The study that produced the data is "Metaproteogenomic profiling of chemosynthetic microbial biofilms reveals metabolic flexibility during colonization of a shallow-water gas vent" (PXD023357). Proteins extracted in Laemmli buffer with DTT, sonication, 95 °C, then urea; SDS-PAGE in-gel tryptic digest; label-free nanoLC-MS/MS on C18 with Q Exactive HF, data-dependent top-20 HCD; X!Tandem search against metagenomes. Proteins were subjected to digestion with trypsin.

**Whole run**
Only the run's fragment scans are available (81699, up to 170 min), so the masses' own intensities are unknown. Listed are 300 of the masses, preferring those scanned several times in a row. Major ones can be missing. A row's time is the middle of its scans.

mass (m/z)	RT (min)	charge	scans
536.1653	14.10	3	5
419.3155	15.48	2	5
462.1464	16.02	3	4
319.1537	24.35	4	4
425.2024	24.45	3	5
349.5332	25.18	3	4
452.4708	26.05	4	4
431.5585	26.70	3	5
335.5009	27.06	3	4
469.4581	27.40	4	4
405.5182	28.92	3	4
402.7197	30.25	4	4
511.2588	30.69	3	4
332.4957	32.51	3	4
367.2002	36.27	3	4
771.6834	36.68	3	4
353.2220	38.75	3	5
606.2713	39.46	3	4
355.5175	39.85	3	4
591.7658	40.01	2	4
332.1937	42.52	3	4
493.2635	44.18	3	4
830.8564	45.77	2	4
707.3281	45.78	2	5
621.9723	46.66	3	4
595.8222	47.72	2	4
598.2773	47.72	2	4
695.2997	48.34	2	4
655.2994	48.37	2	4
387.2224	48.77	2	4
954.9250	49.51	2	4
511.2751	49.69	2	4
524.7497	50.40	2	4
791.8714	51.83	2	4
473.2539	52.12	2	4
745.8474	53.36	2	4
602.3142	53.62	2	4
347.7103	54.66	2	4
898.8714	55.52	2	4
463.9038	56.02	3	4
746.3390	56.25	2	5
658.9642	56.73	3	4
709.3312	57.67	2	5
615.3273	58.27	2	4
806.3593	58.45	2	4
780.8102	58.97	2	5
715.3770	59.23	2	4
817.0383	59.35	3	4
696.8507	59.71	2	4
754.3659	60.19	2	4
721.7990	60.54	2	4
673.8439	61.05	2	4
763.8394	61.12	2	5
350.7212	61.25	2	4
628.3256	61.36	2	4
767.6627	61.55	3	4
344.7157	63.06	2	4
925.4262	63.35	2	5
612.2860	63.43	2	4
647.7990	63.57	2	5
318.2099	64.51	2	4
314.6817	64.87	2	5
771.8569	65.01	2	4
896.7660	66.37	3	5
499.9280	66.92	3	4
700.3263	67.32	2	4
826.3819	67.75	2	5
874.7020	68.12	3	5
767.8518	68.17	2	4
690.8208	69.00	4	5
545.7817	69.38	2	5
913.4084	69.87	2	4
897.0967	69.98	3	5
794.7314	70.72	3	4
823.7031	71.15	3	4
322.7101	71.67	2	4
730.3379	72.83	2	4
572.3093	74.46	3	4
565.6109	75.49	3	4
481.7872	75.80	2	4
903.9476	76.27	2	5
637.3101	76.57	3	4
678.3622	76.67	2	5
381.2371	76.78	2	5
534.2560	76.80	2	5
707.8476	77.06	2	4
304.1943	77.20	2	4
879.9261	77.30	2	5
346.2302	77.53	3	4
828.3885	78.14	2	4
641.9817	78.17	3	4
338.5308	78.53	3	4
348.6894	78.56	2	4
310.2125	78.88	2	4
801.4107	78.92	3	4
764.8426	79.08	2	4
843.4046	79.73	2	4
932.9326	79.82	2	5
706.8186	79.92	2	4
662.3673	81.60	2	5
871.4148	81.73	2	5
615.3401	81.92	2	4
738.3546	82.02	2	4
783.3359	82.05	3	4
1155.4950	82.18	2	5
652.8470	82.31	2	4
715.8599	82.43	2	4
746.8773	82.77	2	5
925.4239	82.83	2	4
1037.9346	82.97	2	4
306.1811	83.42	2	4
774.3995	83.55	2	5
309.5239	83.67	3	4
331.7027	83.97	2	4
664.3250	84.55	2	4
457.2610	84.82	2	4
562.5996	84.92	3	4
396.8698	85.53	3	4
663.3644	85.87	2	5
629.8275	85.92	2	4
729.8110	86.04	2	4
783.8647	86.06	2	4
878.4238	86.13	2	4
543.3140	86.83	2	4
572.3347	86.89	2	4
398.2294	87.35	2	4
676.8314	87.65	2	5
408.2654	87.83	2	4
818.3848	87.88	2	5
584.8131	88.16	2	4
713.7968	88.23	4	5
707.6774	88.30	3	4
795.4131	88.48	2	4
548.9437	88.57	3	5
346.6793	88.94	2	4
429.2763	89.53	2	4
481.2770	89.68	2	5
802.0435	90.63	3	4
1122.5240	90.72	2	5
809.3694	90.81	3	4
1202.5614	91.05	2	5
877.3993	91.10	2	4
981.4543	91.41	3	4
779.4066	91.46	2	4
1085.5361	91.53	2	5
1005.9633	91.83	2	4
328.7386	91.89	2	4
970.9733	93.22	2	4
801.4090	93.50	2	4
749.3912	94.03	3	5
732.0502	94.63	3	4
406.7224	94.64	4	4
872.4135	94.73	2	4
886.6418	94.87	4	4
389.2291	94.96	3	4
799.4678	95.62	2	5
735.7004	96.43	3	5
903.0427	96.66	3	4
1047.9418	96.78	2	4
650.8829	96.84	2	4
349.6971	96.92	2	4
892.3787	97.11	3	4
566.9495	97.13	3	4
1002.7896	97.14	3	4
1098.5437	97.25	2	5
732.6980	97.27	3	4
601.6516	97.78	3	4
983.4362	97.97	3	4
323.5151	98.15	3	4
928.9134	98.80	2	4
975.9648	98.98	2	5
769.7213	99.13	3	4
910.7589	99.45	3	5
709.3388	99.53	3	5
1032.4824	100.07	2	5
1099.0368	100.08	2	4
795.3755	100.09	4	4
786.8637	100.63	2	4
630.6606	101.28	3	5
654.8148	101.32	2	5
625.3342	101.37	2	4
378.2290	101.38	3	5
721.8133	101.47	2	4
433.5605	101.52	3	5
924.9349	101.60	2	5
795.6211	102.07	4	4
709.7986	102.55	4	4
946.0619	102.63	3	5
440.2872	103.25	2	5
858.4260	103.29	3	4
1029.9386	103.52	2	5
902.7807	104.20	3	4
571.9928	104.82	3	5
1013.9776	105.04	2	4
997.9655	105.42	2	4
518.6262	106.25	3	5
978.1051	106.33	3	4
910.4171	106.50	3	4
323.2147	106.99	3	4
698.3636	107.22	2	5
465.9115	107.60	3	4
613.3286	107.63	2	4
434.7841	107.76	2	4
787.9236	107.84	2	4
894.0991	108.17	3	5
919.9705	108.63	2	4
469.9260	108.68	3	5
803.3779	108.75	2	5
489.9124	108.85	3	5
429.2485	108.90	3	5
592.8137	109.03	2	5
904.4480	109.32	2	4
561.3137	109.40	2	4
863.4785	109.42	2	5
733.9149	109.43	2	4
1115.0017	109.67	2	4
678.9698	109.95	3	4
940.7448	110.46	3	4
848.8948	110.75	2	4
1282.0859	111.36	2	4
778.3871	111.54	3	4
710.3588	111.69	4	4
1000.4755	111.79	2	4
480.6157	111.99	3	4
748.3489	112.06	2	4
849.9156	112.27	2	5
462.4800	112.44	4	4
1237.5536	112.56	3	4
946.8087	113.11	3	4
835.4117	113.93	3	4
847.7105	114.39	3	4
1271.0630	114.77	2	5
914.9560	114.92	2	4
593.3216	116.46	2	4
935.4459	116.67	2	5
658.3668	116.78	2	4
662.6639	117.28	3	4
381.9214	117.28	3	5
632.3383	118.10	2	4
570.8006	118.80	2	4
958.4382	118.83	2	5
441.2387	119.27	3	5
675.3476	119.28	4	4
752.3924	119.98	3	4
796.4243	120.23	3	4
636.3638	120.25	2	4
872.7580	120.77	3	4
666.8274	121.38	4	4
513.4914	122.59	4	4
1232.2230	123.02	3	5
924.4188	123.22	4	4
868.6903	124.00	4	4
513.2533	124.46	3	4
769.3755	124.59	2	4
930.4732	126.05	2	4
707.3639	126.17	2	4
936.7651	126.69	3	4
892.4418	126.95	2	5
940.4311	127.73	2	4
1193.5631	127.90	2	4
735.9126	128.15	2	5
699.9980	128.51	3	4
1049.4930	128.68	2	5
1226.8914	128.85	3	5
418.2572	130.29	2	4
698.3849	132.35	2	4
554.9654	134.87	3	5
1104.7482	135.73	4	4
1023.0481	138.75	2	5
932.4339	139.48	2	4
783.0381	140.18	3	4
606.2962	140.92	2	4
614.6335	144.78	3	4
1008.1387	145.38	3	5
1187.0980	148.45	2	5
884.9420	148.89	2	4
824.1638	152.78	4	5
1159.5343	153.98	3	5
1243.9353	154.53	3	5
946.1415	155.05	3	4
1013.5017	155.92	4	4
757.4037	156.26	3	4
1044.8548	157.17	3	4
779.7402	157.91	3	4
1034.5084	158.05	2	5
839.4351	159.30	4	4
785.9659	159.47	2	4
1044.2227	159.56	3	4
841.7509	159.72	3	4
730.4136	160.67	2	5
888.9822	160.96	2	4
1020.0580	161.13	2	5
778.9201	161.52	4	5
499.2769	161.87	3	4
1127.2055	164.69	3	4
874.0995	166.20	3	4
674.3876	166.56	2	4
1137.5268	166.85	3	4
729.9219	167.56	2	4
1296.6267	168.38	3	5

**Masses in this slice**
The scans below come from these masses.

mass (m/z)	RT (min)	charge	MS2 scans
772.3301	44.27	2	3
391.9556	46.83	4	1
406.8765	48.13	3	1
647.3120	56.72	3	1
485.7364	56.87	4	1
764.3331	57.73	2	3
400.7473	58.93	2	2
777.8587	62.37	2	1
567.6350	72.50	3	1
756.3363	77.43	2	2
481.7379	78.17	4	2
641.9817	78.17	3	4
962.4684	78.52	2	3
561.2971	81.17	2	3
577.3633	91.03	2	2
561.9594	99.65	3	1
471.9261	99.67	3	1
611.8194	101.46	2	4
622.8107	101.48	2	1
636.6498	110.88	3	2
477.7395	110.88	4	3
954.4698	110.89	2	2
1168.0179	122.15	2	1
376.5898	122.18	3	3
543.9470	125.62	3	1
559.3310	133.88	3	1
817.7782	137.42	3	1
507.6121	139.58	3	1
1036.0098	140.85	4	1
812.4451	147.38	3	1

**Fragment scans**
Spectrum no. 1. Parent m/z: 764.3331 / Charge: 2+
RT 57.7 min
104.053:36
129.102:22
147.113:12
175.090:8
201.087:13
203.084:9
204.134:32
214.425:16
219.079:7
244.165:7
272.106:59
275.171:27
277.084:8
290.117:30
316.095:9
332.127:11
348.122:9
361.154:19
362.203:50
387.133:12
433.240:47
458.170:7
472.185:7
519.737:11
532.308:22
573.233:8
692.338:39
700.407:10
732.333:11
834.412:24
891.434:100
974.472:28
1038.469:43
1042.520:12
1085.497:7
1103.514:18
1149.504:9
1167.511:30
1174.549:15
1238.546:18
Ion assignments: 147.113: y(1); 204.134: y(2); 275.171: y(3); 362.203: y(4); 433.240: y(5); 532.308: y(6); 692.338: y(7); 834.412: y(9); 891.434: y(10); 1038.469: y(11); 519.737: y(11)++; 1167.511: y(12); 1238.546: y(13); 290.117: b(3); 361.154: b(4); 129.102: y(1)-H2O; 974.472: y(11)-CH4SO; 1103.514: y(12)-CH4SO; 1149.504: y(12)-H2O; 1174.549: y(13)-CH4SO; 272.106: b(3)-H2O; 472.185: b(5)-H2O; 573.233: b(6)-CH4SO; 732.333: precursor-CH4SO++; 175.090: internal-MA-CO; 201.087: internal-AE; 203.084: internal-MA; 219.079: internal-SM; 277.084: internal-EM[+15.9949]; 332.127: internal-MAE; 348.122: internal-AEM[+15.9949]; 104.053: Imm-M
Suggested sequence: ASMAEM[+15.9949]GAAC[+57.0215]VASAGK (confidence 99%)

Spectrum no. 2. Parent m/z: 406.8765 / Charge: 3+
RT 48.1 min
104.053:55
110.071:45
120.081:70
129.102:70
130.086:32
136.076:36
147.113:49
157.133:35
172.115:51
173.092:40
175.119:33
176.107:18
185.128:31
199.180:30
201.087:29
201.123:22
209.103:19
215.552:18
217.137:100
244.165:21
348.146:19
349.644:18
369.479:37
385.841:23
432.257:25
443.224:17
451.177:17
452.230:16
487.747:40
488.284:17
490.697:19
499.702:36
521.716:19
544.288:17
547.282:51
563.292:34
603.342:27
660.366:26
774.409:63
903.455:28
Ion assignments: 147.113: y(1); 432.257: y(3); 547.282: y(4); 660.366: y(5); 774.409: y(6); 903.455: y(7); 452.230: y(7)++; 487.747: y(8)++; 544.288: y(9)++; 129.102: y(1)-H2O; 130.086: y(1)-NH3; 443.224: y(7)-H2O++; 217.137: a(2); 104.053: Imm-M
Suggested sequence: MLAENIDREK (confidence 99%)

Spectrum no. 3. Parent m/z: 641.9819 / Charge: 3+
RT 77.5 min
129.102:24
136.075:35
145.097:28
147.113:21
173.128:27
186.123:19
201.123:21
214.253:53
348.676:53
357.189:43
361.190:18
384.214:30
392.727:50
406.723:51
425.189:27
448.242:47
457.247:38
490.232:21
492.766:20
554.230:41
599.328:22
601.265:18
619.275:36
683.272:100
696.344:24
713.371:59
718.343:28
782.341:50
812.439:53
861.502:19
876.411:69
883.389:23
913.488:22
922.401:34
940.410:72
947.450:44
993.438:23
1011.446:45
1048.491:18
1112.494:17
Ion assignments: 147.113: y(1); 425.189: y(3); 554.230: y(4); 683.272: y(5); 782.341: y(6); 883.389: y(7); 940.410: y(8); 1011.446: y(9); 1112.494: y(10); 186.123: b(2); 599.328: b(5); 713.371: b(6); 357.189: b(6)++; 812.439: b(7); 406.723: b(7)++; 913.488: b(8); 457.247: b(8)++; 492.766: b(9)++; 129.102: y(1)-H2O; 361.190: y(3)-CH4SO; 490.232: y(4)-CH4SO; 619.275: y(5)-CH4SO; 718.343: y(6)-CH4SO; 876.411: y(8)-CH4SO; 922.401: y(8)-H2O; 947.450: y(9)-CH4SO; 993.438: y(9)-H2O; 1048.491: y(10)-CH4SO; 696.344: b(6)-NH3; 348.676: b(6)-NH3++; 448.242: b(8)-H2O++; 173.128: internal-VT-CO; 201.123: internal-VT; 136.075: Imm-Y
Suggested sequence: KGHYLNVTAGTVEEMM[+15.9949]K (confidence 55%); alternatively KGHYLNVTAGTVEEM[+15.9949]MK (confidence 40%)
These differ only in where the modification sits.

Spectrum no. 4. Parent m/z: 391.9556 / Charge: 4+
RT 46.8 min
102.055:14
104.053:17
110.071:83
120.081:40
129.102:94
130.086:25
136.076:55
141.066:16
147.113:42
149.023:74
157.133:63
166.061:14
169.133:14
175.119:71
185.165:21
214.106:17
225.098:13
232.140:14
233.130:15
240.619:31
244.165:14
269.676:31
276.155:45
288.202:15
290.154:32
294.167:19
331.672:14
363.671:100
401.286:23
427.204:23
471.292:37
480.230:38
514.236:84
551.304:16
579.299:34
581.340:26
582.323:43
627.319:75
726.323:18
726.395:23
Ion assignments: 175.119: y(1); 427.204: y(3); 214.106: y(3)++; 514.236: y(4); 627.319: y(5); 726.395: y(6); 294.167: b(2); 480.230: b(4); 240.619: b(4)++; 579.299: b(5); 290.154: b(5)++; 363.671: b(6)++; 276.155: b(2)-H2O; 551.304: a(5); 225.098: internal-SH; 102.055: Imm-E; 104.053: Imm-M; 110.071: Imm-H
Suggested sequence: RHEGVM[+15.9949]IVISHDR (confidence 99%)

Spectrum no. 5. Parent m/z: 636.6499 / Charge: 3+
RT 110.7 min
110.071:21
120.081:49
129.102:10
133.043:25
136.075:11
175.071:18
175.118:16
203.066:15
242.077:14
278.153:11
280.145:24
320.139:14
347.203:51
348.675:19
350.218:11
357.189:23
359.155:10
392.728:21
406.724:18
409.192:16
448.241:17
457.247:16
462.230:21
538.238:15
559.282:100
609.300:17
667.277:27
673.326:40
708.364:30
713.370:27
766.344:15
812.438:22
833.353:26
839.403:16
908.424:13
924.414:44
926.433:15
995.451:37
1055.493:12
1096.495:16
Ion assignments: 278.153: y(2); 409.192: y(3); 538.238: y(4); 667.277: y(5); 766.344: y(6); 924.414: y(8); 995.451: y(9); 1096.495: y(10); 713.370: b(6); 357.189: b(6)++; 812.438: b(7); 406.724: b(7)++; 457.247: b(8)++; 129.102: y(1)-H2O; 348.675: b(6)-NH3++; 448.241: b(8)-H2O++; 110.071: Imm-H; 136.075: Imm-Y
Suggested sequence: KGHYLNVTAGTVEEMMK (confidence 99%)

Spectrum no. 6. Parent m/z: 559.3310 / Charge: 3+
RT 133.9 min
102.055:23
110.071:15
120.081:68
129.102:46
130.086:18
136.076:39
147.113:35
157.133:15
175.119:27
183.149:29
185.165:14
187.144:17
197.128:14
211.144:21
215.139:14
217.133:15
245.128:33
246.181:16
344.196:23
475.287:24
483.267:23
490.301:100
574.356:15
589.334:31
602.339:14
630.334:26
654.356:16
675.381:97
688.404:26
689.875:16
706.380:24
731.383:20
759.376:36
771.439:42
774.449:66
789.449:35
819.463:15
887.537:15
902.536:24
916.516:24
Ion assignments: 147.113: y(1); 246.181: y(2); 197.128: y(3)++; 490.301: y(4); 675.381: y(6); 774.449: y(7); 887.537: y(8); 688.404: b(6); 789.449: b(7); 902.536: b(8); 129.102: y(1)-H2O; 130.086: y(1)-NH3; 771.439: b(7)-H2O; 187.144: internal-IT-CO; 215.139: internal-IT; 217.133: internal-PF-CO; 245.128: internal-PF; 344.196: internal-PFV; 102.055: Imm-E; 120.081: Imm-F
Suggested sequence: KFLGEITLVGQPFVK (confidence 99%)

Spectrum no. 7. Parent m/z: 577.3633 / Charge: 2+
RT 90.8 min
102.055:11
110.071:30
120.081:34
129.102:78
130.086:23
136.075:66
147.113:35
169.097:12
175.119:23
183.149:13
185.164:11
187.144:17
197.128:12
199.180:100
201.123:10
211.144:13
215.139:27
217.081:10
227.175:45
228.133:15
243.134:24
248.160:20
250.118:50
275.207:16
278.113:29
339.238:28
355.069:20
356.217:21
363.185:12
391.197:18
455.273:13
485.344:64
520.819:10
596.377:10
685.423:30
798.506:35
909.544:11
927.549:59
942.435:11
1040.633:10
Ion assignments: 147.113: y(1); 275.207: y(2); 485.344: y(4); 685.423: y(6); 798.506: y(7); 927.549: y(8); 1040.633: y(9); 520.819: y(9)++; 227.175: b(2); 356.217: b(3); 129.102: y(1)-H2O; 130.086: y(1)-NH3; 596.377: y(5)-H2O; 909.544: y(8)-H2O; 455.273: y(8)-H2O++; 199.180: a(2); 183.149: internal-PL-CO; 211.144: internal-PL; 215.139: internal-LE-CO; 243.134: internal-LE; 339.238: internal-PLK; 102.055: Imm-E
Suggested sequence: LLELAEPLKK (confidence 99%)

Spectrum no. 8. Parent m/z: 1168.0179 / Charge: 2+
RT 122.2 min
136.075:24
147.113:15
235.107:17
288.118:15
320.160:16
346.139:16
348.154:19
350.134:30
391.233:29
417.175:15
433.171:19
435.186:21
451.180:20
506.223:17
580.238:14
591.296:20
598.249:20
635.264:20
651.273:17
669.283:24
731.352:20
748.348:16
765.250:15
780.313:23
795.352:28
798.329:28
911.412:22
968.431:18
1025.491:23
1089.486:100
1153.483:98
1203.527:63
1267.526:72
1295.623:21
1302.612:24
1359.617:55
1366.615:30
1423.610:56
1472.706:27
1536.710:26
Ion assignments: 147.113: y(1); 591.296: y(5); 795.352: y(7); 235.107: b(2); 350.134: b(3); 451.180: b(4); 598.249: b(5); 731.352: y(7)-CH4SO; 433.171: b(4)-H2O; 580.238: b(5)-H2O; 136.075: Imm-Y
Suggested sequence: YADTFSELGVNPNMGM[+15.9949]SDLEK isolated at M+1 (confidence 85%)

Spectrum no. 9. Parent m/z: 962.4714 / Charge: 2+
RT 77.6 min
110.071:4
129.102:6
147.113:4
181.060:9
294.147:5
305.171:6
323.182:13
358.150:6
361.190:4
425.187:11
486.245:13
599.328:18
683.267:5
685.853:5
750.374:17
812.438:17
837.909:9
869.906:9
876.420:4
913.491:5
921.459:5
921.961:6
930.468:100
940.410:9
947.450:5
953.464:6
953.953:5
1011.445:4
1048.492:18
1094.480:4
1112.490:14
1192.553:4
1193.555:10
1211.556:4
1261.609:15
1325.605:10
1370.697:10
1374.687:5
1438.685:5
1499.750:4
Against scan 5, this peptide measures about 16.00 Da heavier. Recurring here: that scan's b(7). Moved by the same mass: scan 5's y(2) to 294.147, y(3) to 425.187, y(5) to 683.267, y(8) to 940.410, y(9) to 1011.445.
Ion assignments: 147.113: y(1); 294.147: y(2); 425.187: y(3); 683.267: y(5); 940.410: y(8); 1011.445: y(9); 1112.490: y(10); 1211.556: y(11); 1325.605: y(12); 1438.685: y(13); 869.906: y(15)++; 323.182: b(3); 486.245: b(4); 599.328: b(5); 812.438: b(7); 913.491: b(8); 1370.697: b(13); 685.853: b(13)++; 1499.750: b(14); 750.374: b(14)++; 129.102: y(1)-H2O; 361.190: y(3)-CH4SO; 947.450: y(9)-CH4SO; 1048.492: y(10)-CH4SO; 1094.480: y(10)-H2O; 1193.555: y(11)-H2O; 1261.609: y(12)-CH4SO; 1374.687: y(13)-CH4SO; 837.909: y(15)-CH4SO++; 305.171: b(3)-H2O; 930.468: precursor-CH4SO++; 953.464: precursor-H2O++; 953.953: precursor-NH3++; 358.150: internal-GHY; 110.071: Imm-H
Suggested sequence: KGHYLNVTAGTVEEMM[+15.9949]K (confidence 95%)

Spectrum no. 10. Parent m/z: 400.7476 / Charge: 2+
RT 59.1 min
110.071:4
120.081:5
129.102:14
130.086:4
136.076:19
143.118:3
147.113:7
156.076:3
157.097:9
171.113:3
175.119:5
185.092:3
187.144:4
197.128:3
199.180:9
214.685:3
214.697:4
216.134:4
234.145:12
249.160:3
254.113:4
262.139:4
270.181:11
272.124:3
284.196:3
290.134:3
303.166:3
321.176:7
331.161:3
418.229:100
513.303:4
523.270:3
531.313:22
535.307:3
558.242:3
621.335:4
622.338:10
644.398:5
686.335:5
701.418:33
Ion assignments: 147.113: y(1); 234.145: y(2); 321.176: y(3); 418.229: y(4); 531.313: y(5); 644.398: y(6); 701.418: y(7); 157.097: b(2); 270.181: b(3); 130.086: y(1)-NH3; 216.134: y(2)-H2O; 303.166: y(3)-H2O; 513.303: y(5)-H2O; 129.102: a(2); 143.118: internal-GI-CO; 171.113: internal-GI; 185.092: internal-PS; 254.113: internal-PSS-H2O; 272.124: internal-PSS; 284.196: internal-GII
Suggested sequence: VGIIPSSK (confidence 99%)

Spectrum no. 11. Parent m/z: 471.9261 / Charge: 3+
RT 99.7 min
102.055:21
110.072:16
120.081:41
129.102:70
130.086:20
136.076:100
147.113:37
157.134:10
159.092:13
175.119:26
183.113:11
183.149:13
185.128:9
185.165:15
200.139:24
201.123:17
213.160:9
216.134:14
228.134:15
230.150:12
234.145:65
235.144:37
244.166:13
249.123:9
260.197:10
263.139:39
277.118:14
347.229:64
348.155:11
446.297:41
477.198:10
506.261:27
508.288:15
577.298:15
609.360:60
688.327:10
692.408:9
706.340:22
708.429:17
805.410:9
Ion assignments: 147.113: y(1); 234.145: y(2); 347.229: y(3); 446.297: y(4); 609.360: y(5); 708.429: y(6); 230.150: b(2); 506.261: b(4); 577.298: b(5); 706.340: b(6); 805.410: b(7); 129.102: y(1)-H2O; 130.086: y(1)-NH3; 216.134: y(2)-H2O; 688.327: b(6)-H2O; 183.113: internal-LS-H2O; 185.165: internal-VL-CO; 201.123: internal-LS; 213.160: internal-VL; 235.144: internal-VY-CO; 249.123: internal-FE-CO; 263.139: internal-VY; 277.118: internal-FE; 348.155: internal-FEA; 477.198: internal-FEAE; 102.055: Imm-E; 120.081: Imm-F; 136.076: Imm-Y
Suggested sequence: TKFEAEVYVLSK (confidence 99%)

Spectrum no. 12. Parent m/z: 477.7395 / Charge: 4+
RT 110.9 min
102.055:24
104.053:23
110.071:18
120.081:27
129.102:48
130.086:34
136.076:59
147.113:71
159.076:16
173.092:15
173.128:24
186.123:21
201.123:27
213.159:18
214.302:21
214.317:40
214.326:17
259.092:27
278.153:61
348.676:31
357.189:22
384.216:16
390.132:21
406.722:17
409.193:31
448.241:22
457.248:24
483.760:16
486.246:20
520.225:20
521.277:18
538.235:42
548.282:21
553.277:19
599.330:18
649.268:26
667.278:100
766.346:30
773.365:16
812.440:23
Same neutral mass as scan 5, at another charge and at about the same time. Recurring here: scan 5's b(7), b(7)++, b(8)++, y(2), y(3), y(4), y(5) and y(6).
Ion assignments: 147.113: y(1); 278.153: y(2); 409.193: y(3); 538.235: y(4); 667.278: y(5); 766.346: y(6); 186.123: b(2); 486.246: b(4); 599.330: b(5); 357.189: b(6)++; 812.440: b(7); 406.722: b(7)++; 457.248: b(8)++; 521.277: b(10)++; 129.102: y(1)-H2O; 130.086: y(1)-NH3; 520.225: y(4)-H2O; 649.268: y(5)-H2O; 348.676: b(6)-NH3++; 448.241: b(8)-H2O++; 483.760: b(9)-H2O++; 159.076: internal-GT; 173.092: internal-TA; 173.128: internal-VT-CO; 201.123: internal-VT; 259.092: internal-EE; 390.132: internal-EEM; 102.055: Imm-E; 104.053: Imm-M; 110.071: Imm-H; 136.076: Imm-Y
Suggested sequence: KGHYLNVTAGTVEEMMK (confidence 99%)

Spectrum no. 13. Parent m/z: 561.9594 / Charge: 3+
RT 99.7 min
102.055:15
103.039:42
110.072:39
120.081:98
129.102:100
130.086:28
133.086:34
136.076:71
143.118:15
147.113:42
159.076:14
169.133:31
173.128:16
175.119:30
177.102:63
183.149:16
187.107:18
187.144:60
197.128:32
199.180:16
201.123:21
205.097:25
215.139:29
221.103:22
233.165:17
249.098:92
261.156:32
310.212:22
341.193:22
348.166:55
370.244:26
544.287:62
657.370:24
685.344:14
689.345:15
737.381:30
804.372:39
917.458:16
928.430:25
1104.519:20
Ion assignments: 147.113: y(1); 341.193: y(3); 685.344: y(6); 928.430: y(8); 249.098: b(2); 348.166: b(3); 544.287: b(5); 657.370: b(6); 129.102: y(1)-H2O; 130.086: y(1)-NH3; 221.103: a(2); 310.212: internal-PVL; 102.055: Imm-E; 110.072: Imm-H
Suggested sequence: [-17.0265]-QHVPVLVNENMVGHK (confidence 99%)

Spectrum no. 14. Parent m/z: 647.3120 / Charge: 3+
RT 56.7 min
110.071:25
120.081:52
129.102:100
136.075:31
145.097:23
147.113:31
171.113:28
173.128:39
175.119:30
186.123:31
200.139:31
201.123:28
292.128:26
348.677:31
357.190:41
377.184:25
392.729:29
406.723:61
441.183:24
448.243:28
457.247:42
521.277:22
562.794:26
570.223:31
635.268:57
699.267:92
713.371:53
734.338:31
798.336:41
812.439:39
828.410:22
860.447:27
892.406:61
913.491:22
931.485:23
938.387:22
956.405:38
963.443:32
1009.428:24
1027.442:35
Against scan 9, the neutral mass is about 15.99 Da heavier. Shared peaks include that scan's b(7), b(8) and y(1). Moved by the same mass: that scan's y(3) to 441.183, y(5) to 699.267, y(8) to 956.405, y(9) to 1027.442.
Ion assignments: 147.113: y(1); 441.183: y(3); 570.223: y(4); 699.267: y(5); 798.336: y(6); 956.405: y(8); 1027.442: y(9); 186.123: b(2); 713.371: b(6); 357.190: b(6)++; 812.439: b(7); 406.723: b(7)++; 913.491: b(8); 457.247: b(8)++; 521.277: b(10)++; 129.102: y(1)-H2O; 377.184: y(3)-CH4SO; 635.268: y(5)-CH4SO; 734.338: y(6)-CH4SO; 892.406: y(8)-CH4SO; 938.387: y(8)-H2O; 963.443: y(9)-CH4SO; 1009.428: y(9)-H2O; 348.677: b(6)-NH3++; 448.243: b(8)-H2O++; 562.794: b(11)-H2O++; 173.128: internal-VT-CO; 201.123: internal-VT; 110.071: Imm-H; 136.075: Imm-Y
Suggested sequence: KGHYLNVTAGTVEEM[+15.9949]M[+15.9949]K (confidence 99%)

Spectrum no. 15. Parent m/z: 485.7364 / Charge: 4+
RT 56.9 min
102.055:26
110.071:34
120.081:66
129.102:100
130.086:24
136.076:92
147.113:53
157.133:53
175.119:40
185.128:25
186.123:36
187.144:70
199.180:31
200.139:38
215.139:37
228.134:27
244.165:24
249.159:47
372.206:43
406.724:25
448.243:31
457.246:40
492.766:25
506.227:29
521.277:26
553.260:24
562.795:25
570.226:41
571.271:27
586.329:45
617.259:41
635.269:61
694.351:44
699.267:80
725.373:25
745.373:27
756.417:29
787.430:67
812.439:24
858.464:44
Same neutral mass as scan 14, in a different charge state and at about the same time. Recurring here: scan 14's b(2), b(7), b(7)++, b(8)++, b(10)++, y(1), y(4) and y(5).
Ion assignments: 147.113: y(1); 570.226: y(4); 699.267: y(5); 186.123: b(2); 812.439: b(7); 406.724: b(7)++; 457.246: b(8)++; 492.766: b(9)++; 521.277: b(10)++; 129.102: y(1)-H2O; 130.086: y(1)-NH3; 506.227: y(4)-CH4SO; 635.269: y(5)-CH4SO; 448.243: b(8)-H2O++; 562.795: b(11)-H2O++; 102.055: Imm-E; 110.071: Imm-H; 136.076: Imm-Y
Suggested sequence: KGHYLNVTAGTVEEM[+15.9949]M[+15.9949]K (confidence 99%)

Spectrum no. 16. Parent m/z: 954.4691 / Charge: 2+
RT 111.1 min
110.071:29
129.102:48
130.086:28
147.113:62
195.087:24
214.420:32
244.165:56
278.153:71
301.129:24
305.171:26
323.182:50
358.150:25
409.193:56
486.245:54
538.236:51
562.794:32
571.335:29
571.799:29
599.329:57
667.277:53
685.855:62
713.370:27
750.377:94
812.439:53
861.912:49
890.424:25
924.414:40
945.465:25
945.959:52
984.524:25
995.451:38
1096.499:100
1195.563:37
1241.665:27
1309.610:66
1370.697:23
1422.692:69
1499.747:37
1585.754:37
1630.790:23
Same neutral mass as scan 5, at another charge and at about the same time. Recurring here: that scan's b(7), y(2), y(3), y(4), y(5), y(8), y(9) and y(10).
Ion assignments: 147.113: y(1); 278.153: y(2); 409.193: y(3); 538.236: y(4); 667.277: y(5); 924.414: y(8); 995.451: y(9); 1096.499: y(10); 1195.563: y(11); 1309.610: y(12); 1422.692: y(13); 1585.754: y(14); 861.912: y(15)++; 890.424: y(16)++; 323.182: b(3); 486.245: b(4); 599.329: b(5); 713.370: b(6); 812.439: b(7); 984.524: b(9); 571.799: b(11)++; 1241.665: b(12); 1370.697: b(13); 685.855: b(13)++; 1499.747: b(14); 750.377: b(14)++; 1630.790: b(15); 129.102: y(1)-H2O; 130.086: y(1)-NH3; 305.171: b(3)-H2O; 562.794: b(11)-H2O++; 571.335: a(5); 945.465: precursor-H2O++; 945.959: precursor-NH3++; 195.087: internal-GH; 301.129: internal-HY; 358.150: internal-GHY; 110.071: Imm-H
Suggested sequence: KGHYLNVTAGTVEEMMK (confidence 99%)

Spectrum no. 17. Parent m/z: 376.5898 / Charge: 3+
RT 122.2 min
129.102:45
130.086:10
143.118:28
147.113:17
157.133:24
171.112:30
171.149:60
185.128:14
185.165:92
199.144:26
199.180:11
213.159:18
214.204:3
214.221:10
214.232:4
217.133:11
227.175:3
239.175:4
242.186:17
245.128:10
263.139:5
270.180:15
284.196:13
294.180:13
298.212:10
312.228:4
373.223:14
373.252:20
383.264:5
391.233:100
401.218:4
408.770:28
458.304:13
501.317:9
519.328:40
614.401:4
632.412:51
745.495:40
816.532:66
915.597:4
Ion assignments: 147.113: y(1); 294.180: y(2); 391.233: y(3); 519.328: y(4); 632.412: y(5); 745.495: y(6); 373.252: y(6)++; 816.532: y(7); 408.770: y(7)++; 915.597: y(8); 458.304: y(8)++; 213.159: b(2); 312.228: b(3); 383.264: b(4); 129.102: y(1)-H2O; 130.086: y(1)-NH3; 373.223: y(3)-H2O; 501.317: y(4)-H2O; 185.165: a(2); 143.118: internal-VA-CO; 157.133: internal-AI-CO; 171.112: internal-VA; 171.149: internal-VV-CO; 185.128: internal-AI; 199.144: internal-VV; 199.180: internal-II-CO; 217.133: internal-PF-CO; 227.175: internal-II; 242.186: internal-IK; 245.128: internal-PF; 270.180: internal-VVA; 284.196: internal-VAI; 298.212: internal-AII
Suggested sequence: LVVAIIKPFK (confidence 99%)

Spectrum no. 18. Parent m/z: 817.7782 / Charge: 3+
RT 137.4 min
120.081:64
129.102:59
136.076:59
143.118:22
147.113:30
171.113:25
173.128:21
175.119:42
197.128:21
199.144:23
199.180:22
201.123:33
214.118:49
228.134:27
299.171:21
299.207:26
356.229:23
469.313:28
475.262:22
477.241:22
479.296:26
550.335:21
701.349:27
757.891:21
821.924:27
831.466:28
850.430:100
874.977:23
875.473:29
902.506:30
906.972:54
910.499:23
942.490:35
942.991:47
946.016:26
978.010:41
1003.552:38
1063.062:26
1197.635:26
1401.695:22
Ion assignments: 175.119: y(1); 475.262: y(5); 831.466: y(9); 902.506: y(10); 1003.552: y(11); 1197.635: y(13); 1401.695: y(15); 701.349: y(15)++; 757.891: y(16)++; 821.924: y(18)++; 850.430: y(19)++; 906.972: y(20)++; 942.490: y(21)++; 978.010: y(22)++; 1063.062: y(24)++; 214.118: b(3); 874.977: y(20)-CH4SO++; 946.016: y(22)-CH4SO++; 479.296: b(6)-H2O; 550.335: b(7)-H2O; 129.102: a(2); 143.118: internal-GL-CO; 171.113: internal-GL; 228.134: internal-GLG; 299.171: internal-ALGG; 875.473: y(20)-CH4SO++ iso1; 942.991: y(21)++ iso1
Suggested sequence: GVGLGLAALGGAIGM[+15.9949]GHTAAATIAGTAR (confidence 99%)

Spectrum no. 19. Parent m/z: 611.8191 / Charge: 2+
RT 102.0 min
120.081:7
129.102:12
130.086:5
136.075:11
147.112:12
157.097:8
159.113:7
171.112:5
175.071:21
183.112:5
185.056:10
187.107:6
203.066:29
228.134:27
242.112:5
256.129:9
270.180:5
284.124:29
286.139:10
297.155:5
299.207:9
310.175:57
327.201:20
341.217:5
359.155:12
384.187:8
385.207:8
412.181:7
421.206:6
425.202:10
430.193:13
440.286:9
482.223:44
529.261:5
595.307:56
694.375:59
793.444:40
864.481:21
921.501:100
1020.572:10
Ion assignments: 147.112: y(1); 310.175: y(2); 425.202: y(3); 482.223: y(4); 595.307: y(5); 694.375: y(6); 793.444: y(7); 864.481: y(8); 921.501: y(9); 1020.572: y(10); 203.066: b(2); 359.155: b(4); 430.193: b(5); 529.261: b(6); 129.102: y(1)-H2O; 130.086: y(1)-NH3; 185.056: b(2)-H2O; 284.124: b(3)-H2O; 412.181: b(5)-H2O; 175.071: a(2); 157.097: internal-VG; 159.113: internal-SV-CO; 171.112: internal-AV; 187.107: internal-SV; 228.134: internal-VGA; 270.180: internal-AVV; 286.139: internal-LGD; 327.201: internal-VGAV; 385.207: internal-VLGD; 136.075: Imm-Y
Suggested sequence: DSVGAVVLGDYK (confidence 99%)

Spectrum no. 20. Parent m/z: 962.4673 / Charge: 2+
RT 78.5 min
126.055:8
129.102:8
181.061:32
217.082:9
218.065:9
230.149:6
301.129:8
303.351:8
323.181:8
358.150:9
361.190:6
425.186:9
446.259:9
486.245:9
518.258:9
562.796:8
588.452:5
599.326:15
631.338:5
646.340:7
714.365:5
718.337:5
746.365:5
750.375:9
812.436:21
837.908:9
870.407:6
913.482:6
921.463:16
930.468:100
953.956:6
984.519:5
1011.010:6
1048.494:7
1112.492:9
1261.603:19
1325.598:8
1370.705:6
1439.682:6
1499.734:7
The same precursor as scan 9. The peaks in common include scan 9's b(7), b(8), b(13), b(14), b(14)++, y(3), y(10) and y(12).
Ion assignments: 425.186: y(3); 1112.492: y(10); 1325.598: y(12); 323.181: b(3); 486.245: b(4); 599.326: b(5); 812.436: b(7); 913.482: b(8); 984.519: b(9); 1370.705: b(13); 1499.734: b(14); 750.375: b(14)++; 129.102: y(1)-H2O; 230.149: y(2)-CH4SO; 361.190: y(3)-CH4SO; 718.337: y(6)-CH4SO; 1048.494: y(10)-CH4SO; 1261.603: y(12)-CH4SO; 562.796: b(11)-H2O++; 930.468: precursor-CH4SO++; 953.956: precursor-NH3++; 358.150: internal-GHY
Suggested sequence: KGHYLNVTAGTVEEMM[+15.9949]K (confidence 55%); alternatively KGHYLNVTAGTVEEM[+15.9949]MK (confidence 40%)
These differ only in where the modification sits.

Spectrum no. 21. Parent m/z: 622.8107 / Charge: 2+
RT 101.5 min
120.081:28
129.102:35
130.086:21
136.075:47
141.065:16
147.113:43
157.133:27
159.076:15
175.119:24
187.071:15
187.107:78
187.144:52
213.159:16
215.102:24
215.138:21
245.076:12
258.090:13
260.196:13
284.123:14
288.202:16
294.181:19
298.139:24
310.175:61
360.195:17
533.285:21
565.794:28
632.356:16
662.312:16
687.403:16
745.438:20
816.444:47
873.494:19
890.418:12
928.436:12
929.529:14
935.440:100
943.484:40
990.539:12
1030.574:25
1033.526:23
Ion assignments: 147.113: y(1); 310.175: y(2); 943.484: y(9); 935.440: b(10); 129.102: y(1)-H2O; 130.086: y(1)-NH3; 284.123: b(3)-H2O; 136.075: Imm-Y
Suggested sequence: DSVGAVVLGDYK and a sodium ion in place of a proton (+21.982 Da), position not fixed by the fragments (confidence 40%)

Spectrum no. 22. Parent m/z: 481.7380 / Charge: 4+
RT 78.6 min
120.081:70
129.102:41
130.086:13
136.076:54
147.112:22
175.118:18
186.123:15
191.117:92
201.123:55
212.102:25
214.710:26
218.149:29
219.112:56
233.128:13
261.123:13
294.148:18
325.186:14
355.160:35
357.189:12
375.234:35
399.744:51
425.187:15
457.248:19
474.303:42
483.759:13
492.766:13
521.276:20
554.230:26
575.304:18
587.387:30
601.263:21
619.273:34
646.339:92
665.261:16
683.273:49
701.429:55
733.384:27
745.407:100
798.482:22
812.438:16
The same neutral mass as scan 9, in a different charge state. Recurring here: scan 9's b(7), y(1), y(2), y(3) and y(5).
Ion assignments: 147.112: y(1); 294.148: y(2); 425.187: y(3); 554.230: y(4); 683.273: y(5); 186.123: b(2); 357.189: b(6)++; 812.438: b(7); 457.248: b(8)++; 492.766: b(9)++; 521.276: b(10)++; 129.102: y(1)-H2O; 130.086: y(1)-NH3; 619.273: y(5)-CH4SO; 665.261: y(5)-H2O; 483.759: b(9)-H2O++; 136.076: Imm-Y
Suggested sequence: KGHYLNVTAGTVEEMM[+15.9949]K (confidence 90%); alternatively KGHYLNVTAGTVEEM[+15.9949]MK (confidence 10%)
These differ only in where the modification sits.

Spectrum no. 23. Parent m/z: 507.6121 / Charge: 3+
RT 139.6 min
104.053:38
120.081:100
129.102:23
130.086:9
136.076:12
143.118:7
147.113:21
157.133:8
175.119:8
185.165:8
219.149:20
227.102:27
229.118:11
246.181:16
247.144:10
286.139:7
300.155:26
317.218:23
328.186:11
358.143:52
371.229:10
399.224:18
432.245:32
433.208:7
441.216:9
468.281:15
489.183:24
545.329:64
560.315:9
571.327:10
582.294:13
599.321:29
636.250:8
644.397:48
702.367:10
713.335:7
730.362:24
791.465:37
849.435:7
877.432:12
Ion assignments: 147.113: y(1); 246.181: y(2); 317.218: y(3); 432.245: y(4); 545.329: y(5); 644.397: y(6); 791.465: y(7); 468.281: b(4); 599.321: b(5); 730.362: b(6); 877.432: b(7); 129.102: y(1)-H2O; 130.086: y(1)-NH3; 582.294: b(5)-NH3; 713.335: b(6)-NH3; 571.327: a(5); 702.367: a(6); 849.435: a(7); 219.149: internal-FV-CO; 227.102: internal-PE; 229.118: internal-ID; 247.144: internal-FV; 286.139: internal-DAV; 300.155: internal-IDA; 328.186: internal-VID; 358.143: internal-PEM; 399.224: internal-VIDA; 489.183: internal-PEMM; 636.250: internal-PEMMF; 104.053: Imm-M; 120.081: Imm-F
Suggested sequence: KLPEMMFVIDAVK (confidence 99%)

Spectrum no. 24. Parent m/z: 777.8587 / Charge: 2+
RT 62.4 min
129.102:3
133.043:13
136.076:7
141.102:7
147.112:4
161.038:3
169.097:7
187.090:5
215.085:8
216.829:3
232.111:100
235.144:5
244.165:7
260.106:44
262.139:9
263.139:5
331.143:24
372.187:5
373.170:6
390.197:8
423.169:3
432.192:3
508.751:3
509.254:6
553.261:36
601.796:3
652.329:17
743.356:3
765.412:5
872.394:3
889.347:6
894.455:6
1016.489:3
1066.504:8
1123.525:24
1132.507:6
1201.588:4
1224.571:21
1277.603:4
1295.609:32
Ion assignments: 147.112: y(1); 262.139: y(2); 390.197: y(3); 553.261: y(4); 652.329: y(5); 765.412: y(6); 894.455: y(7); 1066.504: y(9); 1123.525: y(10); 1224.571: y(11); 1295.609: y(12); 260.106: b(2); 331.143: b(3); 432.192: b(4); 129.102: y(1)-H2O; 372.187: y(3)-H2O; 373.170: y(3)-NH3; 1277.603: y(12)-H2O; 133.043: a(1); 232.111: a(2); 235.144: internal-VY-CO; 263.139: internal-VY; 136.076: Imm-Y
Suggested sequence: C[+57.0215]VATGGDEIVYQDK (confidence 99%)

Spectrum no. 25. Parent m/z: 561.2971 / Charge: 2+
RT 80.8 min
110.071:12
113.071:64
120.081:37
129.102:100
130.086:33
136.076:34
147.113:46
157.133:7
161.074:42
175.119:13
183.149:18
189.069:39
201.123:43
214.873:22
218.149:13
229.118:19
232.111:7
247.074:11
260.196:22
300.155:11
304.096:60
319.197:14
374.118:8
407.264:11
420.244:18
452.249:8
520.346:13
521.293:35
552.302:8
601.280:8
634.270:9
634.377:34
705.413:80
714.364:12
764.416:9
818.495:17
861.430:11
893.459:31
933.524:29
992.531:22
Ion assignments: 147.113: y(1); 218.149: y(2); 319.197: y(3); 420.244: y(4); 521.293: y(5); 634.377: y(6); 705.413: y(7); 818.495: y(8); 933.524: y(9); 189.069: b(2); 304.096: b(3); 129.102: y(1)-H2O; 130.086: y(1)-NH3; 201.123: y(2)-NH3; 161.074: a(2); 229.118: internal-DI; 247.074: internal-MD; 300.155: internal-DIA
Suggested sequence: GMDIAITTTAK (confidence 99%)

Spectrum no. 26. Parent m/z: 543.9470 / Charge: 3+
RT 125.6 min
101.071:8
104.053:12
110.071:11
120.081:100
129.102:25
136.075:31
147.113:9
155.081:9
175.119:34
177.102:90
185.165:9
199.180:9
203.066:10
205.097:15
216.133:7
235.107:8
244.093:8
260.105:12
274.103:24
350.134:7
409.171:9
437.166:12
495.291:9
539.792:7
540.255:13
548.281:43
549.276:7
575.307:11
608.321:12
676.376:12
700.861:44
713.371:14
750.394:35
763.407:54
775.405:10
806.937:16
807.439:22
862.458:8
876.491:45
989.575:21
Ion assignments: 175.119: y(1); 548.281: y(4); 676.376: y(5); 763.407: y(6); 876.491: y(7); 989.575: y(8); 495.291: y(8)++; 713.371: y(12)++; 205.097: b(2); 177.102: a(2); 203.066: internal-SD; 216.133: internal-SK; 235.107: internal-FS; 274.103: internal-SDA; 350.134: internal-FSD; 437.166: internal-SDAY; 120.081: Imm-F; 136.075: Imm-Y
Suggested sequence: GFSDAYLLSKPFER (confidence 99%)

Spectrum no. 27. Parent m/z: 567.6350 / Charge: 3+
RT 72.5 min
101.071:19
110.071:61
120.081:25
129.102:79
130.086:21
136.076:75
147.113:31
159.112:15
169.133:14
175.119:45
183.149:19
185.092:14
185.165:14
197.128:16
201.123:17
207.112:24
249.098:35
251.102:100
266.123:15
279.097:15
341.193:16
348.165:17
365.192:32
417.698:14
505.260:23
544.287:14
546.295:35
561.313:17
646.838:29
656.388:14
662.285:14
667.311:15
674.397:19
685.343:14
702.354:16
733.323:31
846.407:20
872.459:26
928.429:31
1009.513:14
Against scan 13, the neutral mass is about 17.03 Da heavier. The peaks in common include scan 13's y(1), y(3), y(6) and y(8). Shifted by that mass: that scan's b(2) to 266.123, b(3) to 365.192, b(5) to 561.313, b(6) to 674.397.
Ion assignments: 147.113: y(1); 341.193: y(3); 685.343: y(6); 928.429: y(8); 266.123: b(2); 365.192: b(3); 561.313: b(5); 674.397: b(6); 129.102: y(1)-H2O; 130.086: y(1)-NH3; 249.098: b(2)-NH3; 348.165: b(3)-NH3; 544.287: b(5)-NH3; 656.388: b(6)-H2O; 101.071: a(1); 110.071: Imm-H
Suggested sequence: QHVPVLVNENMVGHK (confidence 99%)

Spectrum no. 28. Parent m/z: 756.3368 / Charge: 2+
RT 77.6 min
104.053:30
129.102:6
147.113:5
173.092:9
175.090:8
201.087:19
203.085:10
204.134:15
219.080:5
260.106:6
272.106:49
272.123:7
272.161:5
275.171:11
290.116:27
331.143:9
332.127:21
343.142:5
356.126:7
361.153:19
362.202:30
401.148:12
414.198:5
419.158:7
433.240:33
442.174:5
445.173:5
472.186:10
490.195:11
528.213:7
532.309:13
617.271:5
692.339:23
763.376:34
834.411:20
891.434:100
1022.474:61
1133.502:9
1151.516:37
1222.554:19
Relative to scan 1, this peptide measures about 15.99 Da lighter. Shared peaks include that scan's y(2), y(3), y(4), y(5), y(6), y(7), y(9) and y(10). Shifted by that mass: that scan's y(11) to 1022.474, y(12) to 1151.516, y(13) to 1222.554.
Ion assignments: 147.113: y(1); 204.134: y(2); 275.171: y(3); 362.202: y(4); 433.240: y(5); 532.309: y(6); 692.339: y(7); 763.376: y(8); 834.411: y(9); 891.434: y(10); 1022.474: y(11); 1151.516: y(12); 1222.554: y(13); 290.116: b(3); 361.153: b(4); 490.195: b(5); 129.102: y(1)-H2O; 1133.502: y(12)-H2O; 272.106: b(3)-H2O; 343.142: b(4)-H2O; 472.186: b(5)-H2O; 173.092: internal-AE-CO; 175.090: internal-MA-CO; 201.087: internal-AE; 203.085: internal-MA; 219.080: internal-SM; 260.106: internal-C[+57.0215]V; 331.143: internal-AC[+57.0215]V; 332.127: internal-MAE; 419.158: internal-SMAE; 104.053: Imm-M
Suggested sequence: ASMAEMGAAC[+57.0215]VASAGK (confidence 99%)

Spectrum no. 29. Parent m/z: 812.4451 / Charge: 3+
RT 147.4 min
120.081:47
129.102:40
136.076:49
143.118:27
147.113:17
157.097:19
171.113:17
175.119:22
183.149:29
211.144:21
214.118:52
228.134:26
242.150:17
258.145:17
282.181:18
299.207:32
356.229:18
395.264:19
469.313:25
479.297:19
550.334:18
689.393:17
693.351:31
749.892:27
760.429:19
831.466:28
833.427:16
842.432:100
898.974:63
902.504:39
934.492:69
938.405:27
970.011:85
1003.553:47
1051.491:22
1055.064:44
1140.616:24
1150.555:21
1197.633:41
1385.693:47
Against scan 18, the neutral mass is about 16.00 Da lighter. Shared peaks include that scan's b(3), y(1), y(9), y(10), y(11) and y(13). Shifted by that mass, divided by the ion's charge: scan 18's y(15) to 1385.693, y(15)++ to 693.351, y(16)++ to 749.892, y(19)++ to 842.432, y(20)++ to 898.974.
Ion assignments: 175.119: y(1); 689.393: y(7); 760.429: y(8); 831.466: y(9); 902.504: y(10); 1003.553: y(11); 1140.616: y(12); 1197.633: y(13); 1385.693: y(15); 693.351: y(15)++; 749.892: y(16)++; 842.432: y(19)++; 898.974: y(20)++; 934.492: y(21)++; 970.011: y(22)++; 1055.064: y(24)++; 157.097: b(2); 214.118: b(3); 833.427: y(19)-H2O++; 479.297: b(6)-H2O; 550.334: b(7)-H2O; 129.102: a(2); 143.118: internal-GL-CO; 171.113: internal-GL; 228.134: internal-GLG; 242.150: internal-GLA
Suggested sequence: GVGLGLAALGGAIGMGHTAAATIAGTAR (confidence 99%)

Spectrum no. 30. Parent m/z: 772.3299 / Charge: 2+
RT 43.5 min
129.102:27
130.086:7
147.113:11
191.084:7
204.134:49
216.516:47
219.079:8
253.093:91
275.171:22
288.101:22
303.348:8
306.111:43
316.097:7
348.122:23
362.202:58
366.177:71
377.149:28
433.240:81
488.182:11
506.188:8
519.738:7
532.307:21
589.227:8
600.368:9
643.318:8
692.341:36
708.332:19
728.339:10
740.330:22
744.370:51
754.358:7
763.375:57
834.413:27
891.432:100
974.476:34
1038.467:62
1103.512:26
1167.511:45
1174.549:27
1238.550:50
Relative to scan 1, the neutral mass is about 15.99 Da heavier. Recurring here: scan 1's y(6), y(7), y(9), y(10), y(11), y(11)++, y(12) and y(13). Shifted by that mass: that scan's b(3) to 306.111, b(4) to 377.149.
Ion assignments: 147.113: y(1); 204.134: y(2); 275.171: y(3); 362.202: y(4); 433.240: y(5); 532.307: y(6); 692.341: y(7); 763.375: y(8); 834.413: y(9); 891.432: y(10); 1038.467: y(11); 519.738: y(11)++; 1167.511: y(12); 1238.550: y(13); 306.111: b(3); 377.149: b(4); 506.188: b(5); 129.102: y(1)-H2O; 130.086: y(1)-NH3; 974.476: y(11)-CH4SO; 1103.512: y(12)-CH4SO; 1174.549: y(13)-CH4SO; 288.101: b(3)-H2O; 488.182: b(5)-H2O; 589.227: b(6)-CH4SO; 740.330: precursor-CH4SO++; 191.084: internal-M[+15.9949]A-CO; 219.079: internal-M[+15.9949]A; 348.122: internal-M[+15.9949]AE
Suggested sequence: ASM[+15.9949]AEM[+15.9949]GAAC[+57.0215]VASAGK (confidence 99%)

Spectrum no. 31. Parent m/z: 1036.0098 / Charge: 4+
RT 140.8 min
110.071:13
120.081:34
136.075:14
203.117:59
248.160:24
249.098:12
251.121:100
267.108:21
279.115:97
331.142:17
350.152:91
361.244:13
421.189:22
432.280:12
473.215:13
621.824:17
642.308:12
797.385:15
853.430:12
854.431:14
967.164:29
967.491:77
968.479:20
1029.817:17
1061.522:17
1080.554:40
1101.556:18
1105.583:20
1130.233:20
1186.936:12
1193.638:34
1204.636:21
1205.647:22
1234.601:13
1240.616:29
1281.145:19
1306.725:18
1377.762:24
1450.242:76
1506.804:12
Ion assignments: 248.160: y(2); 361.244: y(3); 432.280: y(4); 853.430: y(7); 1080.554: y(9); 1193.638: y(10); 1306.725: y(11); 1377.762: y(12); 1506.804: y(13); 279.115: b(2); 251.121: a(2); 249.098: internal-HE-H2O; 267.108: internal-HE; 331.142: internal-C[+57.0215]GL; 110.071: Imm-H; 120.081: Imm-F; 136.075: Imm-Y; 854.431: y(7) iso1
Suggested sequence: FMSAC[+57.0215]GLSSDAVPQLHQTTIYTSHEALLLNYEEALTK isolated at M+2 (confidence 90%)

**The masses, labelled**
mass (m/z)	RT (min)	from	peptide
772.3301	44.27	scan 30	ASM[+15.9949]AEM[+15.9949]GAAC[+57.0215]VASAGK
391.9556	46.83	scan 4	RHEGVM[+15.9949]IVISHDR
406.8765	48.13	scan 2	MLAENIDREK
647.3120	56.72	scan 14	KGHYLNVTAGTVEEM[+15.9949]M[+15.9949]K
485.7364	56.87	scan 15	KGHYLNVTAGTVEEM[+15.9949]M[+15.9949]K
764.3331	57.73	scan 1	ASMAEM[+15.9949]GAAC[+57.0215]VASAGK
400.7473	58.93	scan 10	VGIIPSSK
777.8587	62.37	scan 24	C[+57.0215]VATGGDEIVYQDK
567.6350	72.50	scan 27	QHVPVLVNENMVGHK
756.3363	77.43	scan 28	ASMAEMGAAC[+57.0215]VASAGK
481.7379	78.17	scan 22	KGHYLNVTAGTVEEMM[+15.9949]K (site uncertain)
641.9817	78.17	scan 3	KGHYLNVTAGTVEEMM[+15.9949]K (site uncertain)
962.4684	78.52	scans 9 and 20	KGHYLNVTAGTVEEMM[+15.9949]K
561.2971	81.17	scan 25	GMDIAITTTAK
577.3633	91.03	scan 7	LLELAEPLKK
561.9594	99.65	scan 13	[-17.0265]-QHVPVLVNENMVGHK
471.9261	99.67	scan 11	TKFEAEVYVLSK
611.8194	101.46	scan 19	DSVGAVVLGDYK
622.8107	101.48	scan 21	DSVGAVVLGDYK with a sodium ion in place of a proton (+21.982 Da); the site is not settled (only a guess)
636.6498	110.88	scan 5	KGHYLNVTAGTVEEMMK
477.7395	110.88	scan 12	KGHYLNVTAGTVEEMMK
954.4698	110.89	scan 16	KGHYLNVTAGTVEEMMK
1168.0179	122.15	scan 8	YADTFSELGVNPNMGM[+15.9949]SDLEK isolated at M+1
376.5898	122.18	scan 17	LVVAIIKPFK
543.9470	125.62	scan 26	GFSDAYLLSKPFER
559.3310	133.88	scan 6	KFLGEITLVGQPFVK
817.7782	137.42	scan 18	GVGLGLAALGGAIGM[+15.9949]GHTAAATIAGTAR
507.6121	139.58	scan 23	KLPEMMFVIDAVK
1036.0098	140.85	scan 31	FMSAC[+57.0215]GLSSDAVPQLHQTTIYTSHEALLLNYEEALTK isolated at M+2
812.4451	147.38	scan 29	GVGLGLAALGGAIGMGHTAAATIAGTAR